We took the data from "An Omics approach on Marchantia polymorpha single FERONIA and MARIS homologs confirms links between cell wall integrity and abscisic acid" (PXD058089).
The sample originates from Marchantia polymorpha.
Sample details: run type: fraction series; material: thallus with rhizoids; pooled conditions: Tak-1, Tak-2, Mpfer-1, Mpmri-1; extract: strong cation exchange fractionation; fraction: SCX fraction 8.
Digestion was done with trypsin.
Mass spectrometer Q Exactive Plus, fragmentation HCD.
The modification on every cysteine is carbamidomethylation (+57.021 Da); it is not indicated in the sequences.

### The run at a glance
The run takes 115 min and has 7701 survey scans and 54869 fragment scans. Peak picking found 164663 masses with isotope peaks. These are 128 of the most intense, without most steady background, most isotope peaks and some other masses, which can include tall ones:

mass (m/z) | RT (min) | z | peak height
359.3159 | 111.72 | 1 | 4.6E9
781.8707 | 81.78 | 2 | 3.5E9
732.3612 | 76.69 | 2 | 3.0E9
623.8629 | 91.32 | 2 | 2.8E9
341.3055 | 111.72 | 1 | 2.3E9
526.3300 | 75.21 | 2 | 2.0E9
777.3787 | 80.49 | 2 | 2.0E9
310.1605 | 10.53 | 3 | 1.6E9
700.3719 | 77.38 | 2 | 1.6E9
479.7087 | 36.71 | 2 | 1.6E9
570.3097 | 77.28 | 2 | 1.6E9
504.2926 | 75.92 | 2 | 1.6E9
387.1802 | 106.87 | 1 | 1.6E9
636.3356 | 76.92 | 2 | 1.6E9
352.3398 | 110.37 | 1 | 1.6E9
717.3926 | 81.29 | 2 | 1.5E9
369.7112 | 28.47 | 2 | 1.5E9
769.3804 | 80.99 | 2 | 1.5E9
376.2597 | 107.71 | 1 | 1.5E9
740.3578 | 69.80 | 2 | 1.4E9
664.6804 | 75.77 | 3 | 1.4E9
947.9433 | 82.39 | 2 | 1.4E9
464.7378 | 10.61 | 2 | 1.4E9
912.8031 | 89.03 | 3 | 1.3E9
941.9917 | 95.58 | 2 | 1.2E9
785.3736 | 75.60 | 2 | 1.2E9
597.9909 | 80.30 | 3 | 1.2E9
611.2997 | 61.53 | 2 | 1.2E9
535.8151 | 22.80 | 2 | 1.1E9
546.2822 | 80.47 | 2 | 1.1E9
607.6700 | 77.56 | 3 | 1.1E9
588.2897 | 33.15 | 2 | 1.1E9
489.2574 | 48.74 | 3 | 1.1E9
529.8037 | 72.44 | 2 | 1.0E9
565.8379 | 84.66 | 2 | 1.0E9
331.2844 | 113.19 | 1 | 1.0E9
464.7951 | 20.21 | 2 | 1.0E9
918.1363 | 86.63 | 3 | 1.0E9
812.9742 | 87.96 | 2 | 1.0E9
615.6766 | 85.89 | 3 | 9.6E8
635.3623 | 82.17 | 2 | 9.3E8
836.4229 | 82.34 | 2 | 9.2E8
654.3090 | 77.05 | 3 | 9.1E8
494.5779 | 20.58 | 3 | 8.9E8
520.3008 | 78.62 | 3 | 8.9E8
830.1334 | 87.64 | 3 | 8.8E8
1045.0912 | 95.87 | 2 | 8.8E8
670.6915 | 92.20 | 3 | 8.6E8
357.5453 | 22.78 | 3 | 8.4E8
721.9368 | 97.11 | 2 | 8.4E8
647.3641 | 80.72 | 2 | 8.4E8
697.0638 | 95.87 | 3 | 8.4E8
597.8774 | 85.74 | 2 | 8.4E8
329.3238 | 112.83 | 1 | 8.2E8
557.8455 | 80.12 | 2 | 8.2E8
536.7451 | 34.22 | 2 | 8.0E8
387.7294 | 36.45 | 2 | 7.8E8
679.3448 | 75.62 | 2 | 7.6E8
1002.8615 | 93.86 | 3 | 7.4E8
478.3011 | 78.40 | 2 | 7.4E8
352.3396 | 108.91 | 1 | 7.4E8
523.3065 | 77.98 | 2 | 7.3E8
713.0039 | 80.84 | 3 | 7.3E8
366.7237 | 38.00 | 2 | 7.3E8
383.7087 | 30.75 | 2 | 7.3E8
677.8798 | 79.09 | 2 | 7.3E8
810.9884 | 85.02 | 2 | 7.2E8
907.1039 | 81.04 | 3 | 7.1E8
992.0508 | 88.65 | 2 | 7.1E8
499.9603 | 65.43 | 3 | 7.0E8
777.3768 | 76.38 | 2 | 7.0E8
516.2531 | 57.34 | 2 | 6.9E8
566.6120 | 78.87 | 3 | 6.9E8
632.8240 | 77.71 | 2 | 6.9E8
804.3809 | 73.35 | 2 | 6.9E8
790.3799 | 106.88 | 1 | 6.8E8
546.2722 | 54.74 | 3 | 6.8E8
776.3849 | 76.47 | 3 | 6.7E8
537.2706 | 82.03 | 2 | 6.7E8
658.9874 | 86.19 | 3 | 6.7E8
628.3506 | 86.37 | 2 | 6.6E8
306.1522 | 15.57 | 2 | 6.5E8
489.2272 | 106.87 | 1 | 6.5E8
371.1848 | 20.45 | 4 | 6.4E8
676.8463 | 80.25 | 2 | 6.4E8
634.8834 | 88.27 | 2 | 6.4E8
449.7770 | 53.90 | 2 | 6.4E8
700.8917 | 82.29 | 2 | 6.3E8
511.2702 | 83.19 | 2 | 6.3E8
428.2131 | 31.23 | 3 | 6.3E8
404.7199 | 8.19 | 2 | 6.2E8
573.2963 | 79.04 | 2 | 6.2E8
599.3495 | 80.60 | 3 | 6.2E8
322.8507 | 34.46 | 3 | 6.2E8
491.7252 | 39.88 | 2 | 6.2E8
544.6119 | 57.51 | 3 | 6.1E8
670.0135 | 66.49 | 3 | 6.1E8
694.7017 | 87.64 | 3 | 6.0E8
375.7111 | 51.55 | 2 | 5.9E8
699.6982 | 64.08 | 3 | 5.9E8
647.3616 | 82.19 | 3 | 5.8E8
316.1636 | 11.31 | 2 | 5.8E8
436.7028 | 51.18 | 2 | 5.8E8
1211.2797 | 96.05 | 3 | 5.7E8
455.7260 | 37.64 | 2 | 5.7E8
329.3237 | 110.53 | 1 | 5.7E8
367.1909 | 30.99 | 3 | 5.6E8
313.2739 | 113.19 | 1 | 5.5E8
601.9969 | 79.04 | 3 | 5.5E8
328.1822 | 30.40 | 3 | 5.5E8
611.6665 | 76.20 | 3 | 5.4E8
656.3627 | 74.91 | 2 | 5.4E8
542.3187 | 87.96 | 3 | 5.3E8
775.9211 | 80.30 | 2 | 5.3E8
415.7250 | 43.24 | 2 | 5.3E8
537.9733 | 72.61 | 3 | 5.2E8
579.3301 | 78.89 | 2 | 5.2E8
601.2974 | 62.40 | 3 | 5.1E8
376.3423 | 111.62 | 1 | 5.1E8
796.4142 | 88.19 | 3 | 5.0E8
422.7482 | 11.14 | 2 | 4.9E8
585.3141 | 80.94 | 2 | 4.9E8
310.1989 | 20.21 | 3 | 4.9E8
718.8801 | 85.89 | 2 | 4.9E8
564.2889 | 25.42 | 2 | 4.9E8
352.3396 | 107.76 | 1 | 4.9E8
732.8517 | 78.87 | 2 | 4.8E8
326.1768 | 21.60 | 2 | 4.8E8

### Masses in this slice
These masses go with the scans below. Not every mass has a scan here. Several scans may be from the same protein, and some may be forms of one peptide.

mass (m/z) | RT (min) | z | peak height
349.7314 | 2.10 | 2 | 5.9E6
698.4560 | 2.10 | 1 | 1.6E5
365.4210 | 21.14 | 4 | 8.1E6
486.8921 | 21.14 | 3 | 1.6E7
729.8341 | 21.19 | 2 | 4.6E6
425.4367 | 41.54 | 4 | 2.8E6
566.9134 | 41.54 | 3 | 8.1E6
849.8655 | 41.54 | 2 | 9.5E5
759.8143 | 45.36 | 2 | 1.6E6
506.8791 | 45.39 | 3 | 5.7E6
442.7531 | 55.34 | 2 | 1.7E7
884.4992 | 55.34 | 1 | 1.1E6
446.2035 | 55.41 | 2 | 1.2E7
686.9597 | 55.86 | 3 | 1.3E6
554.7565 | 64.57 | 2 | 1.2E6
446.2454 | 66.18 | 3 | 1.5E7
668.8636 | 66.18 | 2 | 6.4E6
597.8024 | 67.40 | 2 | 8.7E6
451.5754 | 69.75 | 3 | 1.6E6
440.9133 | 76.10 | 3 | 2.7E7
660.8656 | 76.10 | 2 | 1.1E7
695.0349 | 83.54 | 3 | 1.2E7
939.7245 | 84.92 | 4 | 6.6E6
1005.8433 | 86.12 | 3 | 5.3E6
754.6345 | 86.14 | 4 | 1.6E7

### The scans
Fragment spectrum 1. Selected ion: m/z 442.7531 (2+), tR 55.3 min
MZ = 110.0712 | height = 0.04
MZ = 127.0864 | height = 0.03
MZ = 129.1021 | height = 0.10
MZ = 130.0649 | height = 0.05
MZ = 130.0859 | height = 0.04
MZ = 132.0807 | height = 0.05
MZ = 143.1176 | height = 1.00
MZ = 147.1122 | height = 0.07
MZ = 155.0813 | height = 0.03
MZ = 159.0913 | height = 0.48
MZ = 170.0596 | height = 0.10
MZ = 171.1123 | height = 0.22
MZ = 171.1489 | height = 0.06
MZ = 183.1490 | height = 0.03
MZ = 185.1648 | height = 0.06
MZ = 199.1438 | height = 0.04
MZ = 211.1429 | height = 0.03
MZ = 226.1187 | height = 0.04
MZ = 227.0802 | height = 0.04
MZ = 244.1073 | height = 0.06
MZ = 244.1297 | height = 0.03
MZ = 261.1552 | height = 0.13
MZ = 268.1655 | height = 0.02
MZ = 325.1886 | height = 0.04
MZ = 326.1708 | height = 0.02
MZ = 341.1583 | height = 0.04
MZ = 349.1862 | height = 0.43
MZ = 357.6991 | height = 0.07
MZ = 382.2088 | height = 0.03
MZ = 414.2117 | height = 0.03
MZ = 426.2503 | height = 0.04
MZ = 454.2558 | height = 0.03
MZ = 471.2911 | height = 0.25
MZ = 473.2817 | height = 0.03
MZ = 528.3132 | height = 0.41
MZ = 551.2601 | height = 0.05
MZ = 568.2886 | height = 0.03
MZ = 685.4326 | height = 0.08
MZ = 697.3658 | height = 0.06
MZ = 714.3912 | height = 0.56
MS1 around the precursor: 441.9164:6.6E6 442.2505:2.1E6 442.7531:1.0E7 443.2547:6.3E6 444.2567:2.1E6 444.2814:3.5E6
Peak identities: y1 +K (147.1122), y2 +N (261.1552), y4 +PL (471.2911), y5 +G (528.3132), y6 +W (714.3912), y6^2+ (357.6991), b2 +AV (171.1123), b4 +WG (414.2117), y1-18 (129.1021), y1-17 (130.0859), y2-17 (244.1297), y6-17 (697.3658), y6-17^2+ (349.1862), a2 (143.1176), int. GP-28 (127.0864), int. GP (155.0813), int. PL-28 (183.1490), int. PL (211.1429), int. WG (244.1073), int. GPL (268.1655), int. PLN (325.1886), int. WGP (341.1583), int. GPLN (382.2088), imm W (159.0913)
First choice: AVWGPLNK 99%
Protein: Eukaryotic translation initiation factor 3 subunit I (AXG93_4022s1010, A0A176VZ51)

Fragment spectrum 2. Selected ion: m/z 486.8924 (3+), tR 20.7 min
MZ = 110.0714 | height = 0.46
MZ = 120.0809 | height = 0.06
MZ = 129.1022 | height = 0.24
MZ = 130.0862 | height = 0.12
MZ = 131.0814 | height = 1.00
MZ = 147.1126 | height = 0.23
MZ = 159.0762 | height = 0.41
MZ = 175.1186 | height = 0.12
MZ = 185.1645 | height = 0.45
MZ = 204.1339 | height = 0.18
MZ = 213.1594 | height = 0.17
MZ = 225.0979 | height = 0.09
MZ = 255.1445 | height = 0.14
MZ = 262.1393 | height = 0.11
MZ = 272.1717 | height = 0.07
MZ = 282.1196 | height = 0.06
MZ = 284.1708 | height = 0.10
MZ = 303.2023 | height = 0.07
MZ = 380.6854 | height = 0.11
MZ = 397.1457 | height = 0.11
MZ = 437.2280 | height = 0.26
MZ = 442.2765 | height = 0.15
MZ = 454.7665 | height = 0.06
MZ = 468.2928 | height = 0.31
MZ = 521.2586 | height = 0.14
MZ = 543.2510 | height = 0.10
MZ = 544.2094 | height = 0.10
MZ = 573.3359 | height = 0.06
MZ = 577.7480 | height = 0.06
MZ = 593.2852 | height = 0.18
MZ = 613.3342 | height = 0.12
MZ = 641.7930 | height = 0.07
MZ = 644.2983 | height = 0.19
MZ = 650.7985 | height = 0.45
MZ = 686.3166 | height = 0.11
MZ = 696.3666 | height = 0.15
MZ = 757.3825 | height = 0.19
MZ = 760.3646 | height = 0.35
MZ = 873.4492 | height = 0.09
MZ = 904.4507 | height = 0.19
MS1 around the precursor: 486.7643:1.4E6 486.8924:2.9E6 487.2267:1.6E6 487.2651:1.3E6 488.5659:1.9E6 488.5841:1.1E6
Peak identities: y1 +K (147.1126), y2 +D (262.1393), y5 +GSH (543.2510), y6 +T (644.2983), y7 +I (757.3825), y8 +F (904.4507), y9^2+ +H (521.2586), y11^2+ +GS (593.2852), y12^2+ +D (650.7985), y13^2+ +A (686.3166), b2 +SA (159.0762), y1-18 (129.1022), y1-17 (130.0862), y12-18^2+ (641.7930), a2 (131.0814), int. SH (225.0979), int. GSH (282.1196), int. DGSH (397.1457), imm H (110.0714), imm F (120.0809)
First choice: SADGSHFITGSHDK 99%
Protein: Eukaryotic translation initiation factor 3 subunit I (AXG93_4022s1010, A0A176VZ51)

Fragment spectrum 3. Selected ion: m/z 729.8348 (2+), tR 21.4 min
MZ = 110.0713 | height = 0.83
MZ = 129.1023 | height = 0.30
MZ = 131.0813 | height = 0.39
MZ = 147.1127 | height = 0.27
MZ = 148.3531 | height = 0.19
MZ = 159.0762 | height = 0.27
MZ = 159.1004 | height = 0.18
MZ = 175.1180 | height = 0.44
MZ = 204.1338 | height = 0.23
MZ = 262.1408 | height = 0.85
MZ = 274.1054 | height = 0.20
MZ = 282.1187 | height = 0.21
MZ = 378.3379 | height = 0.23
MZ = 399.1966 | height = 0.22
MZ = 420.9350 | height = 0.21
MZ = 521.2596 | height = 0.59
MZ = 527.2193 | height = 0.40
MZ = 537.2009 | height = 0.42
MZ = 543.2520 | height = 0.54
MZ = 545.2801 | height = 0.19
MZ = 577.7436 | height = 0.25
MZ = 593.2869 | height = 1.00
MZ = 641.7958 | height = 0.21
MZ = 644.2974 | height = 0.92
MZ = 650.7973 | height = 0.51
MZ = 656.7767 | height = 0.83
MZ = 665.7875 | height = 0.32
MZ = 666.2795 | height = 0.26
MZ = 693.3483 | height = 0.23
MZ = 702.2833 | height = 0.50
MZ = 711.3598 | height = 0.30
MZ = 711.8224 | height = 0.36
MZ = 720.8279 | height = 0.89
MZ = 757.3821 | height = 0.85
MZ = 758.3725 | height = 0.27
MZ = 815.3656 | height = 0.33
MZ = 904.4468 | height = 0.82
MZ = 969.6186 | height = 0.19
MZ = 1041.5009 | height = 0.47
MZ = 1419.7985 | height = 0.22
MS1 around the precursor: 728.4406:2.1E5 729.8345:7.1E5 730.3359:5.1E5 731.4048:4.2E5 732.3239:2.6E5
The same neutral mass as scan 2, at another charge. Shared peaks include scan 2's y2, y5, y6, y7, y8, y9^2+, y11^2+ and y12^2+.
Peak identities: y1 +K (147.1127), y2 +D (262.1408), y3 +H (399.1966), y5 +GS (543.2520), y6 +T (644.2974), y7 +I (757.3821), y8 +F (904.4468), y9 +H (1041.5009), y9^2+ (521.2596), y11^2+ +GS (593.2869), y12^2+ +D (650.7973), b2 +SA (159.0762), b3 +D (274.1054), b7 (702.2833), b8 +I (815.3656), b13^2+ (656.7767), y1-18 (129.1023), y12-18^2+ (641.7958), b6-18 (537.2009), a2 (131.0813), prec-18^2+ (720.8279), int. GSH (282.1187), imm H (110.0713)
First choice: SADGSHFITGSHDK 99%
Protein: Eukaryotic translation initiation factor 3 subunit I (AXG93_4022s1010, A0A176VZ51)

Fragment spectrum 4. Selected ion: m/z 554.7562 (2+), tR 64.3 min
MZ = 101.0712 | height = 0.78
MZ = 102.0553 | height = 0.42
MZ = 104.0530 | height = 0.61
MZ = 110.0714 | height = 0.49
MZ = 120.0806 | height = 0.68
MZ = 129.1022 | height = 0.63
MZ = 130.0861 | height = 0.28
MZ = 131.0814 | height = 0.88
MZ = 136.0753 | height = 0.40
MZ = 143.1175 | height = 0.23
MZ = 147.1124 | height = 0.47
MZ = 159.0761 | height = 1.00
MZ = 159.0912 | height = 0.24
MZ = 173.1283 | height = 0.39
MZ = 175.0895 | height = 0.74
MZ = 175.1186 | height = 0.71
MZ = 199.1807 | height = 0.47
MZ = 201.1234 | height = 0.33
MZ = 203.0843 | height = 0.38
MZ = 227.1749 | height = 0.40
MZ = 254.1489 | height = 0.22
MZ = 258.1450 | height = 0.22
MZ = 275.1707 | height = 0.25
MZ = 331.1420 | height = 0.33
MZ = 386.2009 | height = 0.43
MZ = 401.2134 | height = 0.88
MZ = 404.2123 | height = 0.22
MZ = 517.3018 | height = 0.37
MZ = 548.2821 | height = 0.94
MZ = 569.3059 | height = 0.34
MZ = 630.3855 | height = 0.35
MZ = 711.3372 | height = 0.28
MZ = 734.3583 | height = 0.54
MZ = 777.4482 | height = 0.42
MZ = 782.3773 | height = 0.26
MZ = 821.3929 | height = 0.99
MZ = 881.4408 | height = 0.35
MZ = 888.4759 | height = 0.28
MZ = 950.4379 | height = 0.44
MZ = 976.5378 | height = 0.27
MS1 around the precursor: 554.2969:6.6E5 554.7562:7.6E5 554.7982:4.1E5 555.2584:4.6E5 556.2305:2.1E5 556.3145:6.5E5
Peak identities: y1 +R (175.1186), y3 +PE (401.2134), y4 +F (548.2821), y5 +W (734.3583), y6 +S (821.3929), y7 +E (950.4379), b2 +SA (159.0761), a2 (131.0814), imm E (102.0553), imm F (120.0806), imm W (159.0912)
First choice: SAESWFPER 99%
Protein: Nuclear pore complex protein Nup85 (Mp_1g11600, A0AAF6AP24)

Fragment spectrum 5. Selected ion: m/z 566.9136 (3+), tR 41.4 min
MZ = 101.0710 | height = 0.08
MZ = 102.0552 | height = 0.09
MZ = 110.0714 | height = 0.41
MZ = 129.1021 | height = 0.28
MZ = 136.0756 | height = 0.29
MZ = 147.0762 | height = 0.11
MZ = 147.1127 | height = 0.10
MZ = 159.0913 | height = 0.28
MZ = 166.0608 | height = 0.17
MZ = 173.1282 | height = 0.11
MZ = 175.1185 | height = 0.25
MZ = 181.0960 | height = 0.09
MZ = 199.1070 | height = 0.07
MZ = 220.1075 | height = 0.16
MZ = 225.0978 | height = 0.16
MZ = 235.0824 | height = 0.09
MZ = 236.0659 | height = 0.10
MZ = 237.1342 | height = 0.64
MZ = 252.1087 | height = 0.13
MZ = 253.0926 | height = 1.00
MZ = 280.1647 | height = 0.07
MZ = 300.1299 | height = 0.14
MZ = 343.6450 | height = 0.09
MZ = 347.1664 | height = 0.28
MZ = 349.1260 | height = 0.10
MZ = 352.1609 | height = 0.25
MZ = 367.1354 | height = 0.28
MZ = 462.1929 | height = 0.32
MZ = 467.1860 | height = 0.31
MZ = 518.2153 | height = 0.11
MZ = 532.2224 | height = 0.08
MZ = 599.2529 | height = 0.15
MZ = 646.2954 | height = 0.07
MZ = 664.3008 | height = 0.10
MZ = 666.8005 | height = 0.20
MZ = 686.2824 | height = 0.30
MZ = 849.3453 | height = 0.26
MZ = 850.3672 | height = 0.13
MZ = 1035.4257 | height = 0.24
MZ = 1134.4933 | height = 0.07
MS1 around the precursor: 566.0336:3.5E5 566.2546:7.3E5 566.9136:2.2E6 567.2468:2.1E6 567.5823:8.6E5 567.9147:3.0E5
Peak identities: y1 +R (175.1185), y3 +GD (347.1664), y4 +N[Deamidated] (462.1929), y5 +H (599.2529), y5^2+ (300.1299), y6 +S (686.2824), y6^2+ (343.6450), y7 +Y (849.3453), y8 +W (1035.4257), y8^2+ (518.2153), y9 +V (1134.4933), y11^2+ +PT (666.8005), b2 +DH (253.0926), b3 +N (367.1354), b6 +PTV (664.3008), b2-18 (235.0824), b3-18 (349.1260), b6-18 (646.2954), a2 (225.0978), int. PT-18 (181.0960), int. PT (199.1070), int. HN (252.1087), imm H (110.0714), imm Y (136.0756), imm W (159.0913)
First choice: DHNPTVWYSHN[Deamidated]GDR 99%
Protein: Eukaryotic translation initiation factor 3 subunit I (AXG93_4022s1010, A0A176VZ51)

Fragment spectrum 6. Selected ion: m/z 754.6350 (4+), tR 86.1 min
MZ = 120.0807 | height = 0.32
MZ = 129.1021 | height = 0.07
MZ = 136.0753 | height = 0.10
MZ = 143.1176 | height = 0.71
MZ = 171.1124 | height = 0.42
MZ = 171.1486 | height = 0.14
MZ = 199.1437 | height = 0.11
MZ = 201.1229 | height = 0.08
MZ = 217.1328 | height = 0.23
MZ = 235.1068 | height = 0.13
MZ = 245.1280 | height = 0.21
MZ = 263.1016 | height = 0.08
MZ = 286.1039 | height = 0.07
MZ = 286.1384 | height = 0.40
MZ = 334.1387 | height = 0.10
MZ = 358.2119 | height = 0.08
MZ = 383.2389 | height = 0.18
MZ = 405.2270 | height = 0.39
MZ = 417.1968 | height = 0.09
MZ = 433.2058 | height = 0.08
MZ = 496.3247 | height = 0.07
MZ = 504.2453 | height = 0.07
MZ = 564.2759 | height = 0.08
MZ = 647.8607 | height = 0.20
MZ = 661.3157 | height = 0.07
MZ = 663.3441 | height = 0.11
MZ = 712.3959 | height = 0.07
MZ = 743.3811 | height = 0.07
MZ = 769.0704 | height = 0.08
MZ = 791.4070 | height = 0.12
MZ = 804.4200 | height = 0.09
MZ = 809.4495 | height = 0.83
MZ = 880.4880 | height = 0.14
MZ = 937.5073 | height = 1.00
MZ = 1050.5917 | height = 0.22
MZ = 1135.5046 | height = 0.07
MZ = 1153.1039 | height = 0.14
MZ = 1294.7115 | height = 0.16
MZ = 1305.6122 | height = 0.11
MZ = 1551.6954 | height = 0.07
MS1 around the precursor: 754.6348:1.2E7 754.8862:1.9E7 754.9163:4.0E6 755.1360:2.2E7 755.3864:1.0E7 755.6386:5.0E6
Peak identities: y3 +HVK (383.2389), y4 +I (496.3247), y6 +SE (712.3959), y7 +P (809.4495), y7^2+ (405.2270), y8 +A (880.4880), y9 +G (937.5073), y10 +I (1050.5917), y12 +PF (1294.7115), y12^2+ (647.8607), b2 +AV (171.1124), b3 +D (286.1384), b4 +F (433.2058), b5 +A (504.2453), b12 (1305.6122), y1-18 (129.1021), a2 (143.1176), int. IS (201.1229), int. PF-28 (217.1328), int. DF-28 (235.1068), int. PF (245.1280), int. DF (263.1016), int. DFA (334.1387), int. PFI (358.2119), int. ISTD (417.1968), int. PSEIH (564.2759), int. PSEIHV (663.3441), imm F (120.0807)
First choice: AVDFAEGDKLCVISTDPFIGAPSEIHVK 90%
Protein: Eukaryotic translation initiation factor 3 subunit I (AXG93_4022s1010, A0A176VZ51)

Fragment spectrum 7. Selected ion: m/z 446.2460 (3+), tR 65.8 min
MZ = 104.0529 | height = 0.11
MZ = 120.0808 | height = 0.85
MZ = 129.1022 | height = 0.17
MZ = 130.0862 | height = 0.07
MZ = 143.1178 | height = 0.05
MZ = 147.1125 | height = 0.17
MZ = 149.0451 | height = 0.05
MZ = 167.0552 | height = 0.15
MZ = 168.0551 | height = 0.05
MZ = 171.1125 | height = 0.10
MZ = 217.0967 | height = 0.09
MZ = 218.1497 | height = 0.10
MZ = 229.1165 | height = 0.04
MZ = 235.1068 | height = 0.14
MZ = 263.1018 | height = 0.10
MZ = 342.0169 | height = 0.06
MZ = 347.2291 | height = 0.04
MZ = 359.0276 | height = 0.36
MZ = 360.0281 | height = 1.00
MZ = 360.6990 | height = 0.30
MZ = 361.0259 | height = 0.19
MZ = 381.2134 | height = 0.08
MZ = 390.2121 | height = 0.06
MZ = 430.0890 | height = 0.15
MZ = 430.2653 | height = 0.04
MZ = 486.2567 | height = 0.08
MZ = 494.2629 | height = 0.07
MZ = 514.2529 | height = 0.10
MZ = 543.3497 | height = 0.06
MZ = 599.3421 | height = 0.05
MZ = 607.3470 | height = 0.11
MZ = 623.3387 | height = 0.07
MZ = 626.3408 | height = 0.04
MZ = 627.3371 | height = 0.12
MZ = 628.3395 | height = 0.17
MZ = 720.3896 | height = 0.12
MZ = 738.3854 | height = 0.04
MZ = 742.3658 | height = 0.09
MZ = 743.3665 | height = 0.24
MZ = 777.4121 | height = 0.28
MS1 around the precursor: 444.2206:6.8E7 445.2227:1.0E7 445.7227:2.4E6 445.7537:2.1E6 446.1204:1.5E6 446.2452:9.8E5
Peak identities: y1 +K (147.1125), y3 +SL (347.2291), y4 +M[Oxidation] (494.2629), y5 +L (607.3470), y6 +M (738.3854), b4 (486.2567), b5 +I (599.3421), y1-18 (129.1022), y1-17 (130.0862), y4-64 (430.2653), y5-64 (543.3497), imm M (104.0529)
First choice: LKEDIMLM[Oxidation]SLK 99%
Protein: GST N-terminal domain-containing protein (Mp_4g23710, A0AAF6BD26)

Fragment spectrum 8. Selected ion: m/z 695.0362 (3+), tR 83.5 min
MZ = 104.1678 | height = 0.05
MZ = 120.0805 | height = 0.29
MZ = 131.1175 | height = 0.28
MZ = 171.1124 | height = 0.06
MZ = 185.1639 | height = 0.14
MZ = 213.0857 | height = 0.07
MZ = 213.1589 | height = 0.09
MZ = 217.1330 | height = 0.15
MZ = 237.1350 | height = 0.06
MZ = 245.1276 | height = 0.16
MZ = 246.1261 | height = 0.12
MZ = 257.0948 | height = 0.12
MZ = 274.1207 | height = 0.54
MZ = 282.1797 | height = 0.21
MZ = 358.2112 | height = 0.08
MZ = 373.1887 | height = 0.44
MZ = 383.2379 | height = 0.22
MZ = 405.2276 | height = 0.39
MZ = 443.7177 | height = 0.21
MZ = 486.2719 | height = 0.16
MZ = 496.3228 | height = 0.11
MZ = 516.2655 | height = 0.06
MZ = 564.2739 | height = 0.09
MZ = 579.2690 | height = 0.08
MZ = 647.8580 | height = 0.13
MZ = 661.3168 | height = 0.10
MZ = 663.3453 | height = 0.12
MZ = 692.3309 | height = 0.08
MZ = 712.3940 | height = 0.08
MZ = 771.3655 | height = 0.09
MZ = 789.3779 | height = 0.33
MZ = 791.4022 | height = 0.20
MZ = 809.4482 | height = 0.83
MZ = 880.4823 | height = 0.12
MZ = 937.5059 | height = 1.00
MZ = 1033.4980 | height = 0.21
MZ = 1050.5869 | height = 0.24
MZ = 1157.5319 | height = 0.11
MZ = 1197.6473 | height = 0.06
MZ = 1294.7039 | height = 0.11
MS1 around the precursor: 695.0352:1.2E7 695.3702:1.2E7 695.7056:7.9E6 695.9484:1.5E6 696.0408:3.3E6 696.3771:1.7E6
Relative to scan 6, the neutral mass is about 932.42 Da lighter. Shared peaks include scan 6's y6, y7, y7^2+, y8, y9, y10, y12 and y12^2+. Moved by the same mass: scan 6's b12 to 373.1887 (b3 here).
Peak identities: y3 +HVK (383.2379), y4 +I (496.3228), y6 +SE (712.3940), y7 +P (809.4482), y7^2+ (405.2276), y8 +A (880.4823), y9 +G (937.5059), y10 +I (1050.5869), y11 +F (1197.6473), y12 +P (1294.7039), y12^2+ (647.8580), b2 +LC (274.1207), b3 +V (373.1887), b4 +I (486.2719), b7 +STD (789.3779), b9 +PF (1033.4980), b7-18 (771.3655), a2 (246.1261), int. IG (171.1124), int. VI-28 (185.1639), int. DP (213.0857), int. VI (213.1589), int. PF-28 (217.1330), int. HV (237.1350), int. PF (245.1276), int. PFI (358.2112), int. PSEIH (564.2739), int. PSEIHV (663.3453), imm F (120.0805)
First choice: LCVISTDPFIGAPSEIHVK 99%
Protein: Eukaryotic translation initiation factor 3 subunit I (AXG93_4022s1010, A0A176VZ51)

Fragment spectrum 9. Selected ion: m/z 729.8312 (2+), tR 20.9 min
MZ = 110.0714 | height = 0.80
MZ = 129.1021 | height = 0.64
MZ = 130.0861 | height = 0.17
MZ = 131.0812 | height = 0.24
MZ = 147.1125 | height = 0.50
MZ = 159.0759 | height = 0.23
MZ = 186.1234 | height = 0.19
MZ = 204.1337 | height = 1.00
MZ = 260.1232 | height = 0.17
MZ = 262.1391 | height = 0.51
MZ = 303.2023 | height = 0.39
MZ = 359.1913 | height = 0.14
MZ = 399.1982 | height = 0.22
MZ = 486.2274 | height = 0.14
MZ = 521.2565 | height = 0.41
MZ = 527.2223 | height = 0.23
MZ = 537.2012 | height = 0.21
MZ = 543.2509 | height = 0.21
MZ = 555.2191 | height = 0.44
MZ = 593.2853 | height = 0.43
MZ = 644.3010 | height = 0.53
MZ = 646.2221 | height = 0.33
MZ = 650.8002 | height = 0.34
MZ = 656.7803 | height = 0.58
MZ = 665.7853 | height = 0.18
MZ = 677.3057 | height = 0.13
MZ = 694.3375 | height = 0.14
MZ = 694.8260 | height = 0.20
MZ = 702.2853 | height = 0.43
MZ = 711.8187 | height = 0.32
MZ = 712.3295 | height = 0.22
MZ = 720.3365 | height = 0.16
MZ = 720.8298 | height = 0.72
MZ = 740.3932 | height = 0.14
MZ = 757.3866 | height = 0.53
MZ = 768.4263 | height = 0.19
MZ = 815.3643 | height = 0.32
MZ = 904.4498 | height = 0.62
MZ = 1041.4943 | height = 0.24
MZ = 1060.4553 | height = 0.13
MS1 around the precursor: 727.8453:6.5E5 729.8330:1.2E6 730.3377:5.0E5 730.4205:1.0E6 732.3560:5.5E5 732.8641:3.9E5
The same precursor as scan 3. The peaks in common include that scan's y5, y6, y7, y8, y9, y9^2+, y11^2+ and y12^2+.
Peak identities: y1 +K (147.1125), y2 +D (262.1391), y3 +H (399.1982), y4 +S (486.2274), y5 +G (543.2509), y6 +T (644.3010), y7 +I (757.3866), y8 +F (904.4498), y9 +H (1041.4943), y9^2+ (521.2565), y11^2+ +GS (593.2853), y12^2+ +D (650.8002), b2 +SA (159.0759), b6 (555.2191), b7 +F (702.2853), b8 +I (815.3643), b11 +TGS (1060.4553), b13^2+ +HD (656.7803), y1-18 (129.1021), y1-17 (130.0861), y13-18^2+ (677.3057), b6-18 (537.2012), a2 (131.0812), a6 (527.2223), prec-18^2+ (720.8298), int. ITGS (359.1913), imm H (110.0714)
First choice: SADGSHFITGSHDK 99%
Protein: Eukaryotic translation initiation factor 3 subunit I (AXG93_4022s1010, A0A176VZ51)

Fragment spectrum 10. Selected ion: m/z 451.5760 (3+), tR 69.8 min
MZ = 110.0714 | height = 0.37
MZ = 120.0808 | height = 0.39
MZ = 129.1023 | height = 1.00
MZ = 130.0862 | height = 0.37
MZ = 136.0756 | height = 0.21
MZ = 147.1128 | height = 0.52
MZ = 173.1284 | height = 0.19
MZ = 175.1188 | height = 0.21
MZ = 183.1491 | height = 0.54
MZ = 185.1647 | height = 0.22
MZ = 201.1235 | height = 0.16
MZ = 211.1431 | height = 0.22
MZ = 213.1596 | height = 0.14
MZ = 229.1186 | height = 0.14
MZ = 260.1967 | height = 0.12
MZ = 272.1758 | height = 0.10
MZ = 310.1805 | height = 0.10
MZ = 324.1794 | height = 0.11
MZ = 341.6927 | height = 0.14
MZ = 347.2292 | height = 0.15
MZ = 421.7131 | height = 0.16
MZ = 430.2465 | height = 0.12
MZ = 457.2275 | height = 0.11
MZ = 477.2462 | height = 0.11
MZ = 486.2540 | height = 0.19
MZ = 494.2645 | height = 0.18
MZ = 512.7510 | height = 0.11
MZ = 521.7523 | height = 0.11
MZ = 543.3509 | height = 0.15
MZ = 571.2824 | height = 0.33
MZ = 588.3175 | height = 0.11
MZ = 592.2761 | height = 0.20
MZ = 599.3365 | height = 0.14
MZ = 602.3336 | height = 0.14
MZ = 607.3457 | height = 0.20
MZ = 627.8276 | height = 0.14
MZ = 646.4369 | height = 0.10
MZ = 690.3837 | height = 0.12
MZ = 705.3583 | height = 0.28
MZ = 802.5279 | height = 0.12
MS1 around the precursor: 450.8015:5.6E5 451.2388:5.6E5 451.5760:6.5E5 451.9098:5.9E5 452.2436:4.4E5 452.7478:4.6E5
Compared with scan 7, this peptide measures about 15.99 Da heavier. Shared peaks include that scan's b4, b5, y1, y3, y4 and y5.
Peak identities: y1 +K (147.1128), y2 +L (260.1967), y3 +S (347.2292), y4 +M[Oxidation] (494.2645), y5 +L (607.3457), b4 (486.2540), b5 +I (599.3365), y1-18 (129.1023), y1-17 (130.0862), y5-64 (543.3509), y6-64 (690.3837), prec-64^3+ (430.2465)
First choice: LKEDIM[Oxidation]LM[Oxidation]SLK 98%
Protein: GST N-terminal domain-containing protein (Mp_4g23710, A0AAF6BD26)

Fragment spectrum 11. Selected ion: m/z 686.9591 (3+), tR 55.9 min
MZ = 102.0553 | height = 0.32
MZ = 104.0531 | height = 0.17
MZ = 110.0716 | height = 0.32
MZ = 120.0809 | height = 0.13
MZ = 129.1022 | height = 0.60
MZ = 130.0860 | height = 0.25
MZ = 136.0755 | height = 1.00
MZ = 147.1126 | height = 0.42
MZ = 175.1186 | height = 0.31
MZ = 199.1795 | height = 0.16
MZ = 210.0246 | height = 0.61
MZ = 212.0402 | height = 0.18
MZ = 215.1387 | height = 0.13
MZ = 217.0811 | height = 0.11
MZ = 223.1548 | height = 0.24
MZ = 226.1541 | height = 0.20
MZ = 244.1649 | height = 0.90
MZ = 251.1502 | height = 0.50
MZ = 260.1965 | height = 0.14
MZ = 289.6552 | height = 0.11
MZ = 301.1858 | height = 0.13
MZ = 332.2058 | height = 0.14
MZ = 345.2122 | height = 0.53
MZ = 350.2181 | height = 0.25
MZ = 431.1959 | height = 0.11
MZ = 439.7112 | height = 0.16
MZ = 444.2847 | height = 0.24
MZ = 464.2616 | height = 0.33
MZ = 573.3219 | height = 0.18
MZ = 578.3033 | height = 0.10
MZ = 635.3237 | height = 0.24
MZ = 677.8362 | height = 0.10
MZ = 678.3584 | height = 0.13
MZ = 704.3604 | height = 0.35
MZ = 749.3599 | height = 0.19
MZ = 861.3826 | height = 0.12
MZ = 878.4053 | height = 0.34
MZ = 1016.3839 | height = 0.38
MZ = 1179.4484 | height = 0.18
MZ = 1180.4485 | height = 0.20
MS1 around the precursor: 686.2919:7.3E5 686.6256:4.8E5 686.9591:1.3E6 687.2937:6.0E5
Peak identities: -
First choice: none found

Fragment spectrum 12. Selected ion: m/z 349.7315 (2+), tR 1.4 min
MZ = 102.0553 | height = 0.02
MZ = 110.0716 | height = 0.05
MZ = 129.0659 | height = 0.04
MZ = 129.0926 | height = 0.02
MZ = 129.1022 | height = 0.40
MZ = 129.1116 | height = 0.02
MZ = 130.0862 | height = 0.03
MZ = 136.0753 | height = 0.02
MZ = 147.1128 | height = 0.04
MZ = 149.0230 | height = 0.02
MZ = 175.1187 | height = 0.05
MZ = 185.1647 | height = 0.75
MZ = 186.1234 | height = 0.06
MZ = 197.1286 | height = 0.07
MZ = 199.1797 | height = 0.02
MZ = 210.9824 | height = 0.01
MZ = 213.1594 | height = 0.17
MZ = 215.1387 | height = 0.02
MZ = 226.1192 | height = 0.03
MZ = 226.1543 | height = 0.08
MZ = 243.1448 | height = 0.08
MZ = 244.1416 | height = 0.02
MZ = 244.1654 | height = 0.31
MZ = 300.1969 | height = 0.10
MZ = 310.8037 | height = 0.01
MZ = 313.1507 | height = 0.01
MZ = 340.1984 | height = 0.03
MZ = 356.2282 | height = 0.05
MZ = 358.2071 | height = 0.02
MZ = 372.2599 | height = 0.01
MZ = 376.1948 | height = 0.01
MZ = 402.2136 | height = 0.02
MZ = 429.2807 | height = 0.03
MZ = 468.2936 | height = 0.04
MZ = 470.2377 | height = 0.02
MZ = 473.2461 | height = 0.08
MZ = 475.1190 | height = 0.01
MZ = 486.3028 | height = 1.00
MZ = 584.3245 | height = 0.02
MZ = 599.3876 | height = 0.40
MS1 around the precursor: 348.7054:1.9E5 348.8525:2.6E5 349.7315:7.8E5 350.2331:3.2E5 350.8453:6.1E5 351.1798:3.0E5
Peak identities: y1 +K (147.1128), y2 +P (244.1654), y3 +K (372.2599), y4 +G (429.2807), y5 +G (486.3028), y6 +L (599.3876), y6^2+ (300.1969), b2 +VL (213.1594), y1-18 (129.1022), y1-17 (130.0862), y2-18 (226.1543), a2 (185.1647), int. GK (186.1234), int. GGK (243.1448), int. GGKP (340.1984), int. LGGK (356.2282)
First choice: VLGGKPK 99%
Protein: GST N-terminal domain-containing protein (Mp_4g23710, A0AAF6BD26)

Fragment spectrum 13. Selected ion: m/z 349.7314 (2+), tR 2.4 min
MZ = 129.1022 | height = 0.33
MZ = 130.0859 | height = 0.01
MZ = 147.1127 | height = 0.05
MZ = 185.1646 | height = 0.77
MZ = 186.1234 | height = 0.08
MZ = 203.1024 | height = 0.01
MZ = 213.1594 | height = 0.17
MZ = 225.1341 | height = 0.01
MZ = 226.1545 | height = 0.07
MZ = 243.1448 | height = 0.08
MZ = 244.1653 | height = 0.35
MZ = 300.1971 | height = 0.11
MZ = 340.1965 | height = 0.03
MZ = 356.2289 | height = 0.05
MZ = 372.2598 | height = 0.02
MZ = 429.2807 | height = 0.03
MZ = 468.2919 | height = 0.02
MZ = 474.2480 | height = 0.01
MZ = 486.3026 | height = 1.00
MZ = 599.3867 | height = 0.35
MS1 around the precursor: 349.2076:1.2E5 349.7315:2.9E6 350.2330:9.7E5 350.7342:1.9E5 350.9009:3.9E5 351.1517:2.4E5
The same precursor as scan 12. The peaks in common include scan 12's b2, y1, y2, y3, y4, y5, y6 and y6^2+.
Peak identities: y1 +K (147.1127), y2 +P (244.1653), y3 +K (372.2598), y4 +G (429.2807), y5 +G (486.3026), y6 +L (599.3867), y6^2+ (300.1971), b2 +VL (213.1594), y1-18 (129.1022), y1-17 (130.0859), y2-18 (226.1545), a2 (185.1646), int. GK (186.1234), int. GGK (243.1448), int. GGKP (340.1965), int. LGGK (356.2289)
First choice: VLGGKPK 99%
Protein: GST N-terminal domain-containing protein (Mp_4g23710, A0AAF6BD26)

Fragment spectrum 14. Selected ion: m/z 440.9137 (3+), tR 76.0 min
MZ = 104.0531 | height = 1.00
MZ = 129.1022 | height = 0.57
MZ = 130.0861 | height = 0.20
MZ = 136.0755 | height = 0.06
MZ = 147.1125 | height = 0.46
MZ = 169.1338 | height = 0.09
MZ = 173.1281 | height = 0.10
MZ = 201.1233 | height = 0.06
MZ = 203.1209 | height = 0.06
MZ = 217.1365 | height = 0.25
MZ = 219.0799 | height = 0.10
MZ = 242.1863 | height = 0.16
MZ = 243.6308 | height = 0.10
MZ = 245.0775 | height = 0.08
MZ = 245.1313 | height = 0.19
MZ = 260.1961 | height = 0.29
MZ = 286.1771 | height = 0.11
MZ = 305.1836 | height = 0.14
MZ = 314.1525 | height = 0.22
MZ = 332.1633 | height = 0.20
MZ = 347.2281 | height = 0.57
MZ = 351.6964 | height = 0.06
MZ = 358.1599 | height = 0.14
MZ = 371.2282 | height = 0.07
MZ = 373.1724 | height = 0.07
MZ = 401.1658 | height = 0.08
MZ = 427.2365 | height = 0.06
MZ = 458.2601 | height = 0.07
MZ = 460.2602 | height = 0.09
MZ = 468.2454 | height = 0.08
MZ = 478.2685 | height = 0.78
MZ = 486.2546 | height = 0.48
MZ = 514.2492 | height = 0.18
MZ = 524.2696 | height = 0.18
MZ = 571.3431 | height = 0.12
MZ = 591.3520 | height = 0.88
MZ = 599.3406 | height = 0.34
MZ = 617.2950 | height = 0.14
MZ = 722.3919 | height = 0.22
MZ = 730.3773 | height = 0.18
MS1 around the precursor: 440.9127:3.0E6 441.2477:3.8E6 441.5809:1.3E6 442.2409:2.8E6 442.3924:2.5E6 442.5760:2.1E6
Against scan 7, the neutral mass is about 16.00 Da lighter. The peaks in common include scan 7's b4, b5, y1 and y3. Moved by the same mass: scan 7's y4 to 478.2685, y5 to 591.3520, y6 to 722.3919.
Peak identities: y1 +K (147.1125), y2 +L (260.1961), y3 +S (347.2281), y4 +M (478.2685), y5 +L (591.3520), y6 +M (722.3919), b2 +LK (242.1863), b3 +E (371.2282), b4 +D (486.2546), b4^2+ (243.6308), b5 +I (599.3406), b6 +M (730.3773), y1-18 (129.1022), y1-17 (130.0861), y4-18 (460.2602), b4-18 (468.2454), a4 (458.2601), a5 (571.3431), int. SL-28 (173.1281), int. SL (201.1233), int. IM-28 (217.1365), int. MS (219.0799), int. ED (245.0775), int. IM (245.1313), int. LMS-18 (314.1525), int. LMS (332.1633), int. EDI (358.1599), int. KED (373.1724), imm M (104.0531)
First choice: LKEDIMLMSLK 99%
Protein: GST N-terminal domain-containing protein (Mp_4g23710, A0AAF6BD26)

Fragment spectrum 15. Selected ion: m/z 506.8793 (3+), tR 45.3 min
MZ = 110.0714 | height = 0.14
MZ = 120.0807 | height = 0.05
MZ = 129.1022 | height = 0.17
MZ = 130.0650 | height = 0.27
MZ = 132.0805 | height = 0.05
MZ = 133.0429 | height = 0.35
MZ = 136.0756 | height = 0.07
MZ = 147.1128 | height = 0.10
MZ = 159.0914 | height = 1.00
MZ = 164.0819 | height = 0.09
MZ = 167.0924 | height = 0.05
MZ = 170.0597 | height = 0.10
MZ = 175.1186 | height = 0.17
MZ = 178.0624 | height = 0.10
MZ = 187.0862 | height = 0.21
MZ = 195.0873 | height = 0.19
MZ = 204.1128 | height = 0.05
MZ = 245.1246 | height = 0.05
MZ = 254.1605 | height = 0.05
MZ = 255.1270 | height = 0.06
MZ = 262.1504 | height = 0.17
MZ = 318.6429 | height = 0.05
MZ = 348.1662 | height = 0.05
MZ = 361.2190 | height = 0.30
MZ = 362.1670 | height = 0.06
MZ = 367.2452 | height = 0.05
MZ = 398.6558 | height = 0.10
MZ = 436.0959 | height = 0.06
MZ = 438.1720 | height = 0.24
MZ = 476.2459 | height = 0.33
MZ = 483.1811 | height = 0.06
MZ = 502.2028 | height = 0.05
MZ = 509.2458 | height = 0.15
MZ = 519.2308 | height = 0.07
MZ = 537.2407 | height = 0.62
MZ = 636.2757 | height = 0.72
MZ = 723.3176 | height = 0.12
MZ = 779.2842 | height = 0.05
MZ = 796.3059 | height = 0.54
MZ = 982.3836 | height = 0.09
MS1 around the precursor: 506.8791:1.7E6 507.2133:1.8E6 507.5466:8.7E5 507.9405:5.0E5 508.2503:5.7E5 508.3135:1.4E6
Peak identities: y1 +R (175.1186), y2 +S (262.1504), y3 +V (361.2190), y4 +D (476.2459), y5 +C (636.2757), y5^2+ (318.6429), y6 +C (796.3059), y6^2+ (398.6558), y7 +W (982.3836), b2 +GH (195.0873), b5 +N[Deamidated]GA (438.1720), b6 +V (537.2407), b7 +W (723.3176), b7^2+ (362.1670), y2-17 (245.1246), y6-17 (779.2842), y7-17^2+ (483.1811), b6-18 (519.2308), a2 (167.0924), a6 (509.2458), int. CCD (436.0959), imm H (110.0714), imm C(cam) (133.0429), imm W (159.0914)
First choice: GHN[Deamidated]GAVWCCDVSR 95%
Protein: Eukaryotic translation initiation factor 3 subunit I (AXG93_4022s1010, A0A176VZ51)

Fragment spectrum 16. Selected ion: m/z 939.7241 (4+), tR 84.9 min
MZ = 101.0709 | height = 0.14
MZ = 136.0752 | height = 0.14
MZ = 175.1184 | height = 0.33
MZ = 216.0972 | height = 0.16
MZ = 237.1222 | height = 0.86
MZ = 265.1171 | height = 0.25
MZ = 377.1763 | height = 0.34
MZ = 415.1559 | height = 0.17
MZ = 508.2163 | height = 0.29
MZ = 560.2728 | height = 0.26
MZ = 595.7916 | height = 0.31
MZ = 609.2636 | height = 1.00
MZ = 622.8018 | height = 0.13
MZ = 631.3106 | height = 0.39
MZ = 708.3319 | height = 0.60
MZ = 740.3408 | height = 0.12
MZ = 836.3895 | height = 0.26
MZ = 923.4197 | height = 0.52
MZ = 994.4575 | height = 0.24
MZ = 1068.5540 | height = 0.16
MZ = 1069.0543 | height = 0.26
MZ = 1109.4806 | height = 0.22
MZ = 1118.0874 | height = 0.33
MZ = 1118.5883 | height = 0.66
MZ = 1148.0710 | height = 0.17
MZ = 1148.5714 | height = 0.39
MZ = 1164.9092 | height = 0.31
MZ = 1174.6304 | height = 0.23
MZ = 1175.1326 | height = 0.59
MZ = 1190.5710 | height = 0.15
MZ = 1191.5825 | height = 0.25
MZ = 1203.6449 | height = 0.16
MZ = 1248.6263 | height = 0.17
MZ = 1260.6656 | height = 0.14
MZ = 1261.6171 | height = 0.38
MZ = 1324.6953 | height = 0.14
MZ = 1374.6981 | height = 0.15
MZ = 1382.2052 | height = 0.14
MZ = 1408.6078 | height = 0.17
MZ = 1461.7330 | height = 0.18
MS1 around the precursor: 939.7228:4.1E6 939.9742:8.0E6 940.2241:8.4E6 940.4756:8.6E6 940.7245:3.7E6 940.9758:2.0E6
Peak identities: y1 +R (175.1184), y3 +SD (377.1763), y4 +M (508.2163), y5 +T (609.2636), y6 +V (708.3319), y7 +Q (836.3895), y8 +S (923.4197), y9 +A (994.4575), y10 +D (1109.4806), y14 (1408.6078), y22^2+ (1148.0710), y23^2+ +S (1191.5825), b2 +TY (265.1171), b10^2+ (560.2728), b11 +A (1190.5710), b11^2+ (595.7916), b12 +A (1261.6171), b12^2+ (631.3106), b13 +I (1374.6981), b14 +S (1461.7330), b20^2+ (1068.5540), b21^2+ +V (1118.0874), b22^2+ +I (1174.6304), b12-17^2+ (622.8018), a2 (237.1222), int. SQ (216.0972), imm Q (101.0709), imm Y (136.0752), b20^2+ isotope (1069.0543), b21^2+ isotope (1118.5883), y22^2+ isotope (1148.5714), b22^2+ isotope (1175.1326)
First choice: TYSTERPVNAAAISPLLDHVVIGGGQDASQVTMSDR 99%
Protein: Eukaryotic translation initiation factor 3 subunit I (AXG93_4022s1010, A0A176VZ51)

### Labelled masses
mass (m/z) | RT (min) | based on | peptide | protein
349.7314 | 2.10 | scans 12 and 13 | VLGGKPK | GST N-terminal domain-containing protein (A0AAF6BD26)
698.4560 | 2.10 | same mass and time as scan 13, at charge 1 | VLGGKPK | GST N-terminal domain-containing protein (A0AAF6BD26)
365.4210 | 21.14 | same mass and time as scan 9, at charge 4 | SADGSHFITGSHDK | Eukaryotic translation initiation factor 3 subunit I (A0A176VZ51)
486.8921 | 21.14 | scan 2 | SADGSHFITGSHDK | Eukaryotic translation initiation factor 3 subunit I (A0A176VZ51)
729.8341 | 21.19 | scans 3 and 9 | SADGSHFITGSHDK | Eukaryotic translation initiation factor 3 subunit I (A0A176VZ51)
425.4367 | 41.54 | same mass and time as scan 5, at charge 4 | DHNPTVWYSHN[Deamidated]GDR | Eukaryotic translation initiation factor 3 subunit I (A0A176VZ51)
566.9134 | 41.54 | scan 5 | DHNPTVWYSHN[Deamidated]GDR | Eukaryotic translation initiation factor 3 subunit I (A0A176VZ51)
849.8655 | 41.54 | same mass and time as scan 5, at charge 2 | DHNPTVWYSHN[Deamidated]GDR | Eukaryotic translation initiation factor 3 subunit I (A0A176VZ51)
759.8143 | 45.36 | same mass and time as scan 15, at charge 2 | GHN[Deamidated]GAVWCCDVSR | Eukaryotic translation initiation factor 3 subunit I (A0A176VZ51)
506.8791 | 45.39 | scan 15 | GHN[Deamidated]GAVWCCDVSR | Eukaryotic translation initiation factor 3 subunit I (A0A176VZ51)
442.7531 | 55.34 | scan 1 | AVWGPLNK | Eukaryotic translation initiation factor 3 subunit I (A0A176VZ51)
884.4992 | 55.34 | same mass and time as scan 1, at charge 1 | AVWGPLNK | Eukaryotic translation initiation factor 3 subunit I (A0A176VZ51)
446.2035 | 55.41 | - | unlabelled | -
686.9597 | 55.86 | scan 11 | unlabelled | -
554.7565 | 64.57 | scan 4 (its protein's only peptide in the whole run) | SAESWFPER | Nuclear pore complex protein Nup85 (A0AAF6AP24) (rests on one peptide)
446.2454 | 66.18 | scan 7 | LKEDIMLM[Oxidation]SLK | GST N-terminal domain-containing protein (A0AAF6BD26)
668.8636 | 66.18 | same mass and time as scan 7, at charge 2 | LKEDIMLM[Oxidation]SLK | GST N-terminal domain-containing protein (A0AAF6BD26)
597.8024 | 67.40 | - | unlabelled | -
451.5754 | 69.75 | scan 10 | LKEDIM[Oxidation]LM[Oxidation]SLK | GST N-terminal domain-containing protein (A0AAF6BD26)
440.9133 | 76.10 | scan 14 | LKEDIMLMSLK | GST N-terminal domain-containing protein (A0AAF6BD26)
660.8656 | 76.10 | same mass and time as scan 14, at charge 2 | LKEDIMLMSLK | GST N-terminal domain-containing protein (A0AAF6BD26)
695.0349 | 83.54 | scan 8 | LCVISTDPFIGAPSEIHVK | Eukaryotic translation initiation factor 3 subunit I (A0A176VZ51)
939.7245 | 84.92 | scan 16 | TYSTERPVNAAAISPLLDHVVIGGGQDASQVTMSDR | Eukaryotic translation initiation factor 3 subunit I (A0A176VZ51)
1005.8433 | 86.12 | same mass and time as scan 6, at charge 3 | AVDFAEGDKLCVISTDPFIGAPSEIHVK | Eukaryotic translation initiation factor 3 subunit I (A0A176VZ51)
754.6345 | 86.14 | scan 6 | AVDFAEGDKLCVISTDPFIGAPSEIHVK | Eukaryotic translation initiation factor 3 subunit I (A0A176VZ51)

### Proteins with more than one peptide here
- Scans 1, 2, 3, 5, 6, 8, 9, 15 and 16: 7 peptides of Eukaryotic translation initiation factor 3 subunit I (AXG93_4022s1010, A0A176VZ51). These scans cover residues 31-44, 50-62, 98-125, 152-159, 200-213 and 228-263 of its 326 residues.
- Scans 7, 10, 12, 13 and 14: 2 peptides of GST N-terminal domain-containing protein (Mp_4g23710, A0AAF6BD26). These scans cover residues 135-145 and 190-196 of its 231 residues.